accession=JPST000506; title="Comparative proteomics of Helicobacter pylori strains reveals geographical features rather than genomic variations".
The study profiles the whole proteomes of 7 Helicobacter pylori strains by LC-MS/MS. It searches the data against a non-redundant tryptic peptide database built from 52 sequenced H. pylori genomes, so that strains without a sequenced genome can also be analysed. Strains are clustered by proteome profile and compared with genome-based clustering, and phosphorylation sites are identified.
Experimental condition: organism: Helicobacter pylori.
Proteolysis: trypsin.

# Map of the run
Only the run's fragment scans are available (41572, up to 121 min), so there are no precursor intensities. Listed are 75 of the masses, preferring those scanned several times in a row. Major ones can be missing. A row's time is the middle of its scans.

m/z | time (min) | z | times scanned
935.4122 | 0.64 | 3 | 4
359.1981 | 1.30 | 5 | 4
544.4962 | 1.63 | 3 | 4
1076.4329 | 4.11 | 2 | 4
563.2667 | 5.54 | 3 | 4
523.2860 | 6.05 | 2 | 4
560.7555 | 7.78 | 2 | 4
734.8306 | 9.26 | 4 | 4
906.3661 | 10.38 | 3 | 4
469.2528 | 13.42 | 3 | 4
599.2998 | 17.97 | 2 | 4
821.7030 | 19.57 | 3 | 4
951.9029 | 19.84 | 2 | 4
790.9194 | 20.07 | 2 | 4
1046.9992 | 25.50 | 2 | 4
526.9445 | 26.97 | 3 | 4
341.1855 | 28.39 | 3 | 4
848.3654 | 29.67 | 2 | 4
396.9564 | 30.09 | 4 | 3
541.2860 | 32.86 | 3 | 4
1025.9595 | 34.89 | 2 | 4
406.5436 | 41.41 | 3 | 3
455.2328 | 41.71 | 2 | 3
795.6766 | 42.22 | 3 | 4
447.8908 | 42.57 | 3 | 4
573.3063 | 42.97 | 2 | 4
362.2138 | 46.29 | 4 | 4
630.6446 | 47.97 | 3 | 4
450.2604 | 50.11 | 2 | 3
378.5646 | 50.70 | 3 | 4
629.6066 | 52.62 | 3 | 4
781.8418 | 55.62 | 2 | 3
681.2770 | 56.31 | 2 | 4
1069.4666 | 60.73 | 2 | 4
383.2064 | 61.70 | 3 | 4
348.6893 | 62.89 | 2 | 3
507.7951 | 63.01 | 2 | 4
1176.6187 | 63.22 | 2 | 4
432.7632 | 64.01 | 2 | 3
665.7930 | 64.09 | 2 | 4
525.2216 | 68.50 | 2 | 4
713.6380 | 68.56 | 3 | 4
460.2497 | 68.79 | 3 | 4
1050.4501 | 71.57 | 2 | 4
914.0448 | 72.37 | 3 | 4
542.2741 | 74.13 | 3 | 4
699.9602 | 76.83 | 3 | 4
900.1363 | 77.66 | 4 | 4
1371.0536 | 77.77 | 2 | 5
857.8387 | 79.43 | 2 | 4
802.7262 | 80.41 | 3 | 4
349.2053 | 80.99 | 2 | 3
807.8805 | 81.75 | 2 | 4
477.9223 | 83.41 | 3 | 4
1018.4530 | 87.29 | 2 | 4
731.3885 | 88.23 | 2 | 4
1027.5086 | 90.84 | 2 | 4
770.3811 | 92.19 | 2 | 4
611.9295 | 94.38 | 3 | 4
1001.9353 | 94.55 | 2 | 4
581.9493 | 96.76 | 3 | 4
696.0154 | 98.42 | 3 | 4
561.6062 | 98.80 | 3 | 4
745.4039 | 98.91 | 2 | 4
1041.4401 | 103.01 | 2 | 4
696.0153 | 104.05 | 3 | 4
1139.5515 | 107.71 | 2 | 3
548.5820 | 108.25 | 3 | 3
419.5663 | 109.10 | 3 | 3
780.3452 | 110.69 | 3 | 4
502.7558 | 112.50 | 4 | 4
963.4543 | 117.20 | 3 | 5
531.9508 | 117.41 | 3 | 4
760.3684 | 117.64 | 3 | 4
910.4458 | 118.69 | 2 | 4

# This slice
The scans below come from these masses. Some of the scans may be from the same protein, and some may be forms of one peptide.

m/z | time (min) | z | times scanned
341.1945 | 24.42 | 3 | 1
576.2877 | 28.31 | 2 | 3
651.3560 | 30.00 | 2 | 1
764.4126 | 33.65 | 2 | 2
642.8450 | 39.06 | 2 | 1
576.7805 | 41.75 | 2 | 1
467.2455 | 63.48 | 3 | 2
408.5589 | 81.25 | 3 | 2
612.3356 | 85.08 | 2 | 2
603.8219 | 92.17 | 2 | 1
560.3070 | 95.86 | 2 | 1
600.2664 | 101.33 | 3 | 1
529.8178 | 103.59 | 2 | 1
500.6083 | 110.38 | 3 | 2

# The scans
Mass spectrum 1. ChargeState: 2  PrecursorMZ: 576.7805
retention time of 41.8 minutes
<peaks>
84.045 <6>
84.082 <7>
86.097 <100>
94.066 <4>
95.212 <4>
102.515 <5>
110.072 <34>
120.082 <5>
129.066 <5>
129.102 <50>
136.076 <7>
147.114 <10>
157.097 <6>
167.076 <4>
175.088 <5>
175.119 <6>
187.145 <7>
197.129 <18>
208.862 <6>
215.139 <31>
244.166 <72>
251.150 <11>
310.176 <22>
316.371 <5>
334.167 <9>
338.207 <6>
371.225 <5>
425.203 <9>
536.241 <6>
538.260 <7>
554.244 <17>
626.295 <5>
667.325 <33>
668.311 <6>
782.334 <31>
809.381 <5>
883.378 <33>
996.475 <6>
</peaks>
Rank 1: GVITN(deam)EEAYR
Confidence: 95%
Source protein: Small ribosomal subunit protein uS8 (rpsH, P66621)
Marked peaks: 84.045 = imm. E-18, 86.097 = imm. L/I, 129.102 = a2, 136.076 = imm. Y, 157.097 = b2, 175.119 = y1, 187.145 = internal-IT-28, 197.129 = internal-IT-18, 215.139 = internal-IT, 371.225 = b4, 538.260 = y4, 782.334 = y6, 883.378 = y7, 996.475 = y8

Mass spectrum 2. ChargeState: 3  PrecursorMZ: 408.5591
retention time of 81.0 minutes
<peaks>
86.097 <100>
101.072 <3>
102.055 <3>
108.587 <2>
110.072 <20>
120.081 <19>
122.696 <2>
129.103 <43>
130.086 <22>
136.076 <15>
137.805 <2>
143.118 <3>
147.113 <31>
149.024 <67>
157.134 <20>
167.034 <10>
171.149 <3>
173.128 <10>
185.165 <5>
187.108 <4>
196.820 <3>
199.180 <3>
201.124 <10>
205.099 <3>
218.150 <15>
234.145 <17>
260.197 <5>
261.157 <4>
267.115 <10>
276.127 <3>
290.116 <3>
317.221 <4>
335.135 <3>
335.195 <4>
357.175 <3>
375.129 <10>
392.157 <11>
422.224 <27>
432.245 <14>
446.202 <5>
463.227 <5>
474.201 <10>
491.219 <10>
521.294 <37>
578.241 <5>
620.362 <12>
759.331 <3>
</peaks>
Rank 1: NGYGVIVVSTSK
Confidence: 99%
Source protein: Small ribosomal subunit protein uS8 (rpsH, P66621)
Marked peaks: 86.097 = imm. L/I, 129.103 = y1-18, 130.086 = y1-17, 136.076 = imm. Y, 147.113 = y1, 187.108 = internal-VS, 234.145 = y2, 335.135 = b3, 335.195 = y3, 375.129 = b4-17, 392.157 = b4, 422.224 = y4, 474.201 = b5-17, 521.294 = y5, 620.362 = y6

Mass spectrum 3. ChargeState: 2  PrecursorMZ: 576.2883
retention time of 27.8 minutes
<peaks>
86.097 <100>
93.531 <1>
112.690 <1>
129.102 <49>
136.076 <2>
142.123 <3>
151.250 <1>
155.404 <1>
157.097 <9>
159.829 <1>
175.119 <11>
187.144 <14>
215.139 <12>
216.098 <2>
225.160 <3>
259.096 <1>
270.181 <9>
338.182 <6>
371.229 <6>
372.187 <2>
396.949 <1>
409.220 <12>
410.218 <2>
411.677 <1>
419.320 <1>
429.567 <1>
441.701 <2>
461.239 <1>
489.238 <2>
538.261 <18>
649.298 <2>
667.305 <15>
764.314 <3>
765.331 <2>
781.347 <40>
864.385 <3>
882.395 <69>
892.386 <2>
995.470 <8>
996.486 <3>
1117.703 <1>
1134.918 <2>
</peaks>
Against scan 1, the neutral mass is about 0.98 Da lighter. The peaks in common include that scan's b2, b4, y1 and y4. Shifted by that mass: scan 1's y6 to 781.347, y7 to 882.395, y8 to 995.470.
Rank 1: GVITNEEAYR
Confidence: 99%
Source protein: Small ribosomal subunit protein uS8 (rpsH, P66621)
Marked peaks: 86.097 = imm. L/I, 129.102 = a2, 136.076 = imm. Y, 157.097 = b2, 175.119 = y1, 187.144 = internal-IT-28, 215.139 = internal-IT, 216.098 = internal-TN, 270.181 = b3, 338.182 = y2, 371.229 = b4, 409.220 = y3, 441.701 = y7^2+, 489.238 = y8-18^2+, 538.261 = y4, 649.298 = y5-18, 667.305 = y5, 764.314 = y6-17, 781.347 = y6, 864.385 = y7-18, 882.395 = y7, 995.470 = y8

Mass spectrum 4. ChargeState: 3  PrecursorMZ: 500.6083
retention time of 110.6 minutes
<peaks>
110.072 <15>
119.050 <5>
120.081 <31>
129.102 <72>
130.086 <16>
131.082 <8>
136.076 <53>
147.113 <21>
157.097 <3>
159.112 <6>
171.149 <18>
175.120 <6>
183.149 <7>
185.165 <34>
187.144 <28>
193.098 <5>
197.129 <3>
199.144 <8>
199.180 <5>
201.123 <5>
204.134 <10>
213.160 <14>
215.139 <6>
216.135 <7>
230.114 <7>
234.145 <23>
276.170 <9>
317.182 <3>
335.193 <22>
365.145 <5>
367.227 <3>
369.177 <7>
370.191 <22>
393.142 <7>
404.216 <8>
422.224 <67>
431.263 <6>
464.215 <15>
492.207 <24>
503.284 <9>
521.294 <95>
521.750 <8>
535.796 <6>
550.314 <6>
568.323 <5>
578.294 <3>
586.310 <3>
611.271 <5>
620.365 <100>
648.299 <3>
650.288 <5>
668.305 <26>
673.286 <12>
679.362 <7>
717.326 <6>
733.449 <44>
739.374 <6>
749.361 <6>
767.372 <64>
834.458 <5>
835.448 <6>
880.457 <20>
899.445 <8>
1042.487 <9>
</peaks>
Relative to scan 2, this peptide measures about 276.15 Da heavier. Recurring here: scan 2's y1, y2, y3, y4, y5 and y6. Shifted by that mass: scan 2's b4 to 668.305 (b6 here).
Rank 1: FKN(deam)GYGVIVVSTSK
Confidence: 95%
Source protein: Small ribosomal subunit protein uS8 (rpsH, P66621)
Marked peaks: 120.081 = imm. F, 129.102 = y1-18, 130.086 = y1-17, 136.076 = imm. Y, 147.113 = y1, 157.097 = internal-GV, 171.149 = internal-VV-28, 185.165 = internal-VI-28, 199.144 = internal-VV, 213.160 = internal-VI, 216.135 = y2-18, 234.145 = y2, 276.170 = b2, 317.182 = y3-18, 335.193 = y3, 367.227 = y7^2+, 393.142 = internal-N(deam)GYG, 404.216 = y4-18, 422.224 = y4, 464.215 = internal-KN(deam)GY, 503.284 = y5-18, 521.294 = y5, 620.365 = y6, 650.288 = b6-18, 668.305 = b6, 733.449 = y7, 739.374 = a7, 749.361 = b7-18, 767.372 = b7, 880.457 = b8

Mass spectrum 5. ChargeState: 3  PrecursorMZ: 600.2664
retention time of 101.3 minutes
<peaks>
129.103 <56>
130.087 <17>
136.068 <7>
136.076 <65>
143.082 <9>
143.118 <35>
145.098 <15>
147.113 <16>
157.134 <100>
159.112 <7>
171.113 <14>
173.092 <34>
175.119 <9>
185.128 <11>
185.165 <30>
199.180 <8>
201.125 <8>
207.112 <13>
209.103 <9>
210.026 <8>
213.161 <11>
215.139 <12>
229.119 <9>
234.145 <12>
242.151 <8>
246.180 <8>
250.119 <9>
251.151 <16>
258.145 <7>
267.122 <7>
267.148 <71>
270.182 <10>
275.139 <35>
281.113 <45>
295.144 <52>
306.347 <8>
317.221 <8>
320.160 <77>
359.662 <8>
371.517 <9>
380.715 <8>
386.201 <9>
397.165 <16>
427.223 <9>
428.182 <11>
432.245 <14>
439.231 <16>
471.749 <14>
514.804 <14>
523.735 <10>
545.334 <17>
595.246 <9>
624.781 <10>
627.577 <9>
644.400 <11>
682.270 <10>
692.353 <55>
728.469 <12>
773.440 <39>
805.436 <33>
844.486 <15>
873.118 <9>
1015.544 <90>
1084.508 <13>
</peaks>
Rank 1: unknown

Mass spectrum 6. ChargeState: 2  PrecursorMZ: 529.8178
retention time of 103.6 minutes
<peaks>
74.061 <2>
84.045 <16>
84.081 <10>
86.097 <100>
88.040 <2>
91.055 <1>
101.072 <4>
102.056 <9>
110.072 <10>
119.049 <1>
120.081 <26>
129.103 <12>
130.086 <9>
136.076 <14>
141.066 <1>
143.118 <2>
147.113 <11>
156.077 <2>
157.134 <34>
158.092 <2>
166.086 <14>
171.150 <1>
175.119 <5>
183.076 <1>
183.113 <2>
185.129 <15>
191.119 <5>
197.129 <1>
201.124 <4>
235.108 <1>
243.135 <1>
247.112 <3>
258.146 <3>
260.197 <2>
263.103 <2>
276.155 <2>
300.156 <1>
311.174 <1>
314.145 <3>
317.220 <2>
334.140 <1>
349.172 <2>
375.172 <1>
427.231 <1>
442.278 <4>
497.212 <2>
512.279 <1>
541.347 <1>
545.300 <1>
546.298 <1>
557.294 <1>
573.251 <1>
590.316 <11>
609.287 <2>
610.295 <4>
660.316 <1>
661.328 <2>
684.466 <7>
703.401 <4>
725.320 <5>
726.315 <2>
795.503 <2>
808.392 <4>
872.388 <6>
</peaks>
Rank 1: no confident match
A peptide near this m/z would explain some peaks: NAQIEEAELGTDGIK [z=3] - 147.113 = y1, 260.197 = y2, 314.145 = b3, 317.220 = y3, 427.231 = b4, 590.316 = y6, 703.401 = y7

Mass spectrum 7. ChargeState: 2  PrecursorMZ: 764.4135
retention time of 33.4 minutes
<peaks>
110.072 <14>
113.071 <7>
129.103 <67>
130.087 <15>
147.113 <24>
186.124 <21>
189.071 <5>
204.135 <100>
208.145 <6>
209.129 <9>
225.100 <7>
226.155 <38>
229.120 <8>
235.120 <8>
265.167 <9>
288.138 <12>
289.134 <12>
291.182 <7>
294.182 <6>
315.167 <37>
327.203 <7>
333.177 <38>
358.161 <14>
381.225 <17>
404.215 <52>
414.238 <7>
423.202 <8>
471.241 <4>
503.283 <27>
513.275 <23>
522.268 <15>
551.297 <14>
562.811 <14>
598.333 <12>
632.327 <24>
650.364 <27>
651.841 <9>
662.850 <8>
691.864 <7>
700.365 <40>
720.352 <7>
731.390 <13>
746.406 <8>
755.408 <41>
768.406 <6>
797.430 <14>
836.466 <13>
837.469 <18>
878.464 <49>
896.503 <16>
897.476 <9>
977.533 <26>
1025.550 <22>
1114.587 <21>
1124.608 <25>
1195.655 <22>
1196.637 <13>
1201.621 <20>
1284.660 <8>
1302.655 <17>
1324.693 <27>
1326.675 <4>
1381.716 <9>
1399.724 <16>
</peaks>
Rank 1: KPTSHVFVEVAEGK
Confidence: 99%
Source protein: Large ribosomal subunit protein uL22 (rplV, P56047)
Marked peaks: 110.072 = imm. H, 129.103 = y1-18, 130.087 = y1-17, 147.113 = y1, 186.124 = y2-18, 204.135 = y2, 208.145 = b2-18, 209.129 = b2-17, 225.100 = internal-SH, 226.155 = b2, 229.120 = internal-VE, 315.167 = y3-18, 327.203 = b3, 333.177 = y3, 404.215 = y4, 414.238 = b4, 423.202 = internal-PTSH, 503.283 = y5, 513.275 = b9^2+, 522.268 = internal-PTSHV, 551.297 = b5, 562.811 = b10^2+, 598.333 = b11^2+, 632.327 = y6, 650.364 = b6, 651.841 = y12^2+, 662.850 = b12^2+, 700.365 = y13^2+, 731.390 = y7, 755.408 = precursor-18^2+, 797.430 = b7, 878.464 = y8, 896.503 = b8, 977.533 = y9, 1025.550 = b9, 1114.587 = y10, 1124.608 = b10, 1195.655 = b11, 1201.621 = y11, 1284.660 = y12-18, 1324.693 = b12, 1381.716 = b13, 1399.724 = y13

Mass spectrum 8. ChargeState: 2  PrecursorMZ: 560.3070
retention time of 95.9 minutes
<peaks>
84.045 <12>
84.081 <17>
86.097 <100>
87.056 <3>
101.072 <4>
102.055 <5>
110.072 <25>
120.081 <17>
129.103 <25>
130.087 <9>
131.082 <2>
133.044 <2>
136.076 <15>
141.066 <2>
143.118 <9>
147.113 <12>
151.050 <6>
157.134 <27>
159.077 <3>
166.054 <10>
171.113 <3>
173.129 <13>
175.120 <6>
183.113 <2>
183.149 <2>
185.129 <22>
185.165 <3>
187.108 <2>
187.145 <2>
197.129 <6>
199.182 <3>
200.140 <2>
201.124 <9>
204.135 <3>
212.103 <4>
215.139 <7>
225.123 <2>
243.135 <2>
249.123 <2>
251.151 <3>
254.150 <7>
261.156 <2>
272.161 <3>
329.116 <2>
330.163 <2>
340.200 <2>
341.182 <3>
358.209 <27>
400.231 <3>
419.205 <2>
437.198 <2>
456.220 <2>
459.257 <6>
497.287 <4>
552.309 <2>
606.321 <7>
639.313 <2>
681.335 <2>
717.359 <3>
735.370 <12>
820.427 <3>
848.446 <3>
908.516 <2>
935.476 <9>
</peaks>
Rank 1: IASLEFTPNK
Confidence: 99%
Source protein: Large ribosomal subunit protein uL22 (rplV, P56047)
Marked peaks: 84.045 = imm. E-18, 84.081 = imm. K-17, 86.097 = imm. L/I, 87.056 = imm. N, 102.055 = imm. E, 120.081 = imm. F, 129.103 = y1-18, 130.087 = y1-17, 131.082 = internal-AS-28, 141.066 = internal-AS-18, 147.113 = y1, 157.134 = a2, 159.077 = internal-AS, 173.129 = internal-SL-28, 183.113 = internal-SL-18, 185.129 = b2, 201.124 = internal-SL, 212.103 = internal-PN, 215.139 = internal-LE-28, 225.123 = internal-LE-18, 243.135 = internal-LE, 249.123 = internal-FT, 254.150 = b3-18, 261.156 = y2, 272.161 = b3, 340.200 = y3-18, 341.182 = y3-17, 358.209 = y3, 459.257 = y4, 606.321 = y5, 717.359 = y6-18, 735.370 = y6, 848.446 = y7, 935.476 = y8

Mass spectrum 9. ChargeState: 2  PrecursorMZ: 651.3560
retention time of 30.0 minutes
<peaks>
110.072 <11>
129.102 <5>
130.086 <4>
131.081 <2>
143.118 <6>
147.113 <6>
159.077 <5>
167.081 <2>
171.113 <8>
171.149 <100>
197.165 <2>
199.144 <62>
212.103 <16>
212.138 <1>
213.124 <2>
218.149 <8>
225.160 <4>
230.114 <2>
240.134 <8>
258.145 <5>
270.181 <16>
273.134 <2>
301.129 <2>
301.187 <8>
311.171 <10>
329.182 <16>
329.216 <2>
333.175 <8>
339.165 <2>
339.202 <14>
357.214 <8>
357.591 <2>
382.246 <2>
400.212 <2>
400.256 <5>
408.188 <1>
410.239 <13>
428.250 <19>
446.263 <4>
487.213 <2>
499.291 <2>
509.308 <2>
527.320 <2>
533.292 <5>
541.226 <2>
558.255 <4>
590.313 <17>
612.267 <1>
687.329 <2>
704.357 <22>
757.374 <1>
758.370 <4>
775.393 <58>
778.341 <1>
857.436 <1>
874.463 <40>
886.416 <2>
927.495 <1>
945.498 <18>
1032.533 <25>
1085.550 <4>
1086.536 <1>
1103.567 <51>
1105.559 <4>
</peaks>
Rank 1: VVASAVANGSLDAK
Confidence: 99%
Source protein: Large ribosomal subunit protein uL22 (rplV, P56047)
Marked peaks: 129.102 = y1-18, 130.086 = y1-17, 131.081 = internal-AS-28, 143.118 = internal-VA-28, 147.113 = y1, 159.077 = internal-AS, 171.113 = internal-VA, 171.149 = a2, 199.144 = b2, 212.103 = internal-ASA-18, 218.149 = y2, 230.114 = internal-ASA, 240.134 = internal-VAS-18, 258.145 = internal-VAS, 270.181 = b3, 329.182 = internal-VASA, 329.216 = a4, 333.175 = y3, 339.202 = b4-18, 357.214 = b4, 400.256 = a5, 410.239 = b5-18, 428.250 = b5, 446.263 = y4, 509.308 = b6-18, 527.320 = b6, 533.292 = y5, 590.313 = y6, 687.329 = y7-17, 704.357 = y7, 758.370 = y8-17, 775.393 = y8, 857.436 = y9-17, 874.463 = y9, 927.495 = y10-18, 945.498 = y10, 1032.533 = y11, 1085.550 = y12-18, 1086.536 = y12-17, 1103.567 = y12

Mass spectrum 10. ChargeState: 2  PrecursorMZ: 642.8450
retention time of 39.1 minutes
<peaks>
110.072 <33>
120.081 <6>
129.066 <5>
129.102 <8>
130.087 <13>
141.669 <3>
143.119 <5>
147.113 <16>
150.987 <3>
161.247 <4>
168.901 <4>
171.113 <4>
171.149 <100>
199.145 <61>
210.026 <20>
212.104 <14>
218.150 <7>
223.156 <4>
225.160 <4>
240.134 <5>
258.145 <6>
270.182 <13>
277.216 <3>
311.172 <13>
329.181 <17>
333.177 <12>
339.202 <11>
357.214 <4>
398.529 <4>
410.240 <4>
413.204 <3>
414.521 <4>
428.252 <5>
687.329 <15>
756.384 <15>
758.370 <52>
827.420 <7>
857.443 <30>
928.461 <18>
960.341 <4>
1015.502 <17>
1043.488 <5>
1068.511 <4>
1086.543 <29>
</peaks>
Relative to scan 9, this peptide measures about 17.02 Da lighter. Shared peaks include that scan's b2, b3, b4, b5, y1, y2 and y3. Shifted by that mass: scan 9's y7 to 687.329, y8 to 758.370, y9 to 857.443, y11 to 1015.502, y12 to 1086.543.
Rank 1: VVASAVAN(-nh3)GSLDAK
Confidence: 70%
Source protein: Large ribosomal subunit protein uL22 (rplV, P56047), if the peptide is right
Marked peaks: 129.102 = y1-18, 130.087 = y1-17, 143.119 = internal-VA-28, 147.113 = y1, 171.113 = internal-VA, 171.149 = a2, 199.145 = b2, 218.150 = y2, 240.134 = internal-VAS-18, 258.145 = internal-VAS, 270.182 = b3, 329.181 = internal-VASA, 333.177 = y3, 339.202 = b4-18, 357.214 = b4, 410.240 = b5-18, 428.252 = b5, 687.329 = y7, 758.370 = y8, 857.443 = y9, 1015.502 = y11, 1086.543 = y12

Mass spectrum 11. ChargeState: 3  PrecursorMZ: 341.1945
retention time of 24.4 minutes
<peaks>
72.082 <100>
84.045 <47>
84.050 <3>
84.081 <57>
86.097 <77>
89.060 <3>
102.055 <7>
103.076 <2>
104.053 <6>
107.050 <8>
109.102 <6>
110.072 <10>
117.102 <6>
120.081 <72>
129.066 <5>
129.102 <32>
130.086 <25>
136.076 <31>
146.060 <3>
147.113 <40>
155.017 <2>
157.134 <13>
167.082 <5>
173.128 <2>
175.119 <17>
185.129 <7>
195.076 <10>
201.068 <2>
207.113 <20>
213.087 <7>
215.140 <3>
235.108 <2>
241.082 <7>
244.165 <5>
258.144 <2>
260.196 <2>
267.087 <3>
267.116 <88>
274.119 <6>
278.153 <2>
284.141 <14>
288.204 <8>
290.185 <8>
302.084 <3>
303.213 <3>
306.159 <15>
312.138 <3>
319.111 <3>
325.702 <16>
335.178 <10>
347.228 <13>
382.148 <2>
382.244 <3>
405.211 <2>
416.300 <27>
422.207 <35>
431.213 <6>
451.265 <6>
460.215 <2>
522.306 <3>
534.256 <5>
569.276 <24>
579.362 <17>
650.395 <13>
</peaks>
Rank 1: EELAYLRK
Confidence: 99%
Source protein: Keratin, type I cytoskeletal 16 (KRT16, P08779, Homo sapiens) (or a close relative), a common contaminant
Marked peaks: 84.045 = imm. E-18, 84.081 = imm. K-17, 86.097 = imm. L/I, 102.055 = a1, 129.102 = y1-18, 130.086 = y1-17, 136.076 = imm. Y, 147.113 = y1, 241.082 = b2-18, 290.185 = y4^2+, 303.213 = y2, 325.702 = y5^2+, 382.244 = y6^2+, 416.300 = y3, 579.362 = y4, 650.395 = y5

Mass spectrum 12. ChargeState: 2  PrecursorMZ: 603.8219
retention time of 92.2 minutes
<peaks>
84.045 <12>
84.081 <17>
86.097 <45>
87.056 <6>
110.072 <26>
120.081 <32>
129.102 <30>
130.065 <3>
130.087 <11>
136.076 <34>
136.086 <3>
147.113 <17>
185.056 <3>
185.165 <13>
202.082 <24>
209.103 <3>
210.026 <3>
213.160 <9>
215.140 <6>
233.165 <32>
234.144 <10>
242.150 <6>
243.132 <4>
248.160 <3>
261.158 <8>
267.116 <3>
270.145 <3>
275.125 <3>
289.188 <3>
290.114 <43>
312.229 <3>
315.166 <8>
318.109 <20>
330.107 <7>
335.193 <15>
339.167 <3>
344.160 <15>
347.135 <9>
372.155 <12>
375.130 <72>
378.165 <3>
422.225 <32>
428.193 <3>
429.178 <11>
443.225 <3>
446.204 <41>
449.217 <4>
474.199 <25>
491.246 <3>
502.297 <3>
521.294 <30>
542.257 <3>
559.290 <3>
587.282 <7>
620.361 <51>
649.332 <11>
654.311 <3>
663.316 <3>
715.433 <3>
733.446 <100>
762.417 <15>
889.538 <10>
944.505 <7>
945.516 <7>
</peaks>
Relative to scan 2, this peptide measures about 17.03 Da lighter. The peaks in common include scan 2's y1, y2, y3, y4, y5 and y6. Moved by the same mass: that scan's b3 to 318.109, b4 to 375.130.
Rank 1: N(-nh3)GYGVIVVSTSK
Confidence: 70%
Source protein: Small ribosomal subunit protein uS8 (rpsH, P66621), if the peptide is right
Marked peaks: 84.081 = imm. K-17, 86.097 = imm. L/I, 129.102 = y1-18, 130.087 = y1-17, 136.076 = imm. Y, 147.113 = y1, 185.165 = internal-VI-28, 213.160 = internal-VI, 234.144 = y2, 290.114 = a3, 312.229 = internal-VIV, 318.109 = b3, 335.193 = y3, 347.135 = a4, 375.130 = b4, 422.225 = y4, 446.204 = a5, 474.199 = b5, 521.294 = y5, 559.290 = a6, 587.282 = b6, 620.361 = y6, 715.433 = y7-18, 733.446 = y7, 889.538 = y9

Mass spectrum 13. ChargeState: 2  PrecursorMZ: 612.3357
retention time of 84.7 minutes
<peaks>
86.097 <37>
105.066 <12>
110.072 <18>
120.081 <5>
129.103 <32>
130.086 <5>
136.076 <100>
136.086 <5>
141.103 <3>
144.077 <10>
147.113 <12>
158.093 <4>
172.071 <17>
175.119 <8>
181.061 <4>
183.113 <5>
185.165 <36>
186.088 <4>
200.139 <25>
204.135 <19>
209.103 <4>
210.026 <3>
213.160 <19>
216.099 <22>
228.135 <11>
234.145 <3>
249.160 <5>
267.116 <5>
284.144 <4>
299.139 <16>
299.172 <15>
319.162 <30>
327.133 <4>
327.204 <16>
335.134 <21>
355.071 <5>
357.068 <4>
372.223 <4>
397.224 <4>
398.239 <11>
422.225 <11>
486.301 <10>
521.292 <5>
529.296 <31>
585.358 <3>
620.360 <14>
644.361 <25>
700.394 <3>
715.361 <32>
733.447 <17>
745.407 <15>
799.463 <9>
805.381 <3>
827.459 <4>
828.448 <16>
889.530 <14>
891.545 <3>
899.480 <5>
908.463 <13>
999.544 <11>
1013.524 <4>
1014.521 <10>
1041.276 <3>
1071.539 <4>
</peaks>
The same neutral mass as scan 2, at another charge, but 4 min later. The peaks in common include that scan's b3, y1, y2, y4, y5 and y6.
Rank 1: NGYGVIVVSTSK
Confidence: 99%
Source protein: Small ribosomal subunit protein uS8 (rpsH, P66621)
Marked peaks: 86.097 = imm. L/I, 129.103 = y1-18, 130.086 = y1-17, 136.076 = imm. Y, 144.077 = a2, 147.113 = y1, 172.071 = b2, 234.145 = y2, 335.134 = b3, 422.225 = y4, 521.292 = y5, 620.360 = y6, 733.447 = y7, 889.530 = y9

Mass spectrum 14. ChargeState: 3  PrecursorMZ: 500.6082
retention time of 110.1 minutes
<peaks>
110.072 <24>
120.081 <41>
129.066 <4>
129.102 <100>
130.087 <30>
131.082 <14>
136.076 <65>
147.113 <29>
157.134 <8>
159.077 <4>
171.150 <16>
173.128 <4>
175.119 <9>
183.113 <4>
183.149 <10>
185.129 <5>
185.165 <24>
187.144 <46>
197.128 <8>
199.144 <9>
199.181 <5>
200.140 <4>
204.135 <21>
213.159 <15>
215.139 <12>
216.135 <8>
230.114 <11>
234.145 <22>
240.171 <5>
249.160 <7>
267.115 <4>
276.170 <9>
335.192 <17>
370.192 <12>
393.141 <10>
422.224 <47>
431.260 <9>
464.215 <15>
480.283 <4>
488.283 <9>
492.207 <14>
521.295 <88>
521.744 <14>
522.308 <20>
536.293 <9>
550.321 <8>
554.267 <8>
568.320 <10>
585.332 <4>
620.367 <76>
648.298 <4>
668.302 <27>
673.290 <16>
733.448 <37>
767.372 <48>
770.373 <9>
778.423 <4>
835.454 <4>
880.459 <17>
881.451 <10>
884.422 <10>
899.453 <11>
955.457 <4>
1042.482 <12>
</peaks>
The same precursor as scan 4. Shared peaks include scan 4's b8, y1, y2, y3, y4, y5, y6 and y7.
Rank 1: FKN(deam)GYGVIVVSTSK
Confidence: 90%
Source protein: Small ribosomal subunit protein uS8 (rpsH, P66621)
Marked peaks: 120.081 = imm. F, 129.102 = y1-18, 130.087 = y1-17, 136.076 = imm. Y, 147.113 = y1, 171.150 = internal-VV-28, 185.165 = internal-VI-28, 199.144 = internal-VV, 213.159 = internal-VI, 216.135 = y2-18, 234.145 = y2, 276.170 = b2, 335.192 = y3, 393.141 = internal-N(deam)GYG, 422.224 = y4, 464.215 = internal-KN(deam)GY, 521.295 = y5, 620.367 = y6, 668.302 = b6, 733.448 = y7, 767.372 = b7, 880.459 = b8

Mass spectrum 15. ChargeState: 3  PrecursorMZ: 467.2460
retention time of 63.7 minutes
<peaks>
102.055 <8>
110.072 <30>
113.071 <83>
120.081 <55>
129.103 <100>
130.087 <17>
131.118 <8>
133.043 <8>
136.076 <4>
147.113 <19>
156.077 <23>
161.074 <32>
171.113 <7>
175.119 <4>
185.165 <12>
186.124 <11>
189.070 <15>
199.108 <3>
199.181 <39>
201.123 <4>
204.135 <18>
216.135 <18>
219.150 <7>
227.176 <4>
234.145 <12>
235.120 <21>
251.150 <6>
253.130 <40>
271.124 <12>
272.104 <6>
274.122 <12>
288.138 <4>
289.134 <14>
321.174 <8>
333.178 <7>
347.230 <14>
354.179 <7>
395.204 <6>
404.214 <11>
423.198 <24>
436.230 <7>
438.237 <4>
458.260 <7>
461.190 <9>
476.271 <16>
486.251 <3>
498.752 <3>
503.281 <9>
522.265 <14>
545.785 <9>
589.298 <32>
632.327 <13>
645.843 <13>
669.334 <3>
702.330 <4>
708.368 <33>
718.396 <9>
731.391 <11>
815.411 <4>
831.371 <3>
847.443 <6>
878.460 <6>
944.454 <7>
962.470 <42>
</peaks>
Compared with scan 7, this peptide measures about 128.10 Da lighter. Shared peaks include scan 7's y1, y2, y3, y4, y5, y6, y7 and y8. Moved by the same mass: scan 7's b3 to 199.108 (b2 here), b5 to 423.198 (b4 here), b6 to 522.265 (b5 here), b7 to 669.334 (b6 here).
Rank 1: PTSHVFVEVAEGK
Confidence: 99%
Source protein: Large ribosomal subunit protein uL22 (rplV, P56047)
Marked peaks: 102.055 = imm. E, 110.072 = imm. H, 120.081 = imm. F, 129.103 = y1-18, 130.087 = y1-17, 147.113 = y1, 171.113 = a2, 186.124 = y2-18, 199.108 = b2, 204.135 = y2, 333.178 = y3, 395.204 = a4, 404.214 = y4, 423.198 = b4, 486.251 = y5-17, 503.281 = y5, 522.265 = b5, 632.327 = y6, 669.334 = b6, 731.391 = y7, 878.460 = y8

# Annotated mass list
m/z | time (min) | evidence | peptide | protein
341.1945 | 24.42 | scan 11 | EELAYLRK | KRT16 of Homo sapiens (or a close relative), a contaminant
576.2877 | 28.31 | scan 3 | GVITNEEAYR | rpsH
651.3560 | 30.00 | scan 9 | VVASAVANGSLDAK | rplV
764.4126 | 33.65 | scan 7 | KPTSHVFVEVAEGK | rplV
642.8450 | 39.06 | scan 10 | VVASAVAN(-nh3)GSLDAK (uncertain) | rplV, if the peptide is right
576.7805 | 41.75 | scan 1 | GVITN(deam)EEAYR | rpsH
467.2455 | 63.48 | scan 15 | PTSHVFVEVAEGK | rplV
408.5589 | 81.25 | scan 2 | NGYGVIVVSTSK | rpsH
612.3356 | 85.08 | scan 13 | NGYGVIVVSTSK | rpsH
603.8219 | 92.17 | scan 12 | N(-nh3)GYGVIVVSTSK (uncertain) | rpsH, if the peptide is right
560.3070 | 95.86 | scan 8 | IASLEFTPNK | rplV
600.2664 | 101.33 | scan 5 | not assigned | -
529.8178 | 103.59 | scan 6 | not assigned | -
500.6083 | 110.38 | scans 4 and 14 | FKN(deam)GYGVIVVSTSK | rpsH

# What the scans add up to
- Scans 1, 2, 3, 4, 13 and 14: 3 peptides of Small ribosomal subunit protein uS8 (rpsH, P66621). These scans cover residues 96-119 of its 131 residues. Scan 12 may belong here too.
- Scans 7, 8, 9 and 15: 4 peptides of Large ribosomal subunit protein uL22 (rplV, P56047). These scans cover residues 32-41, 49-62 and 93-106 of its 122 residues. Scan 10 may belong here too.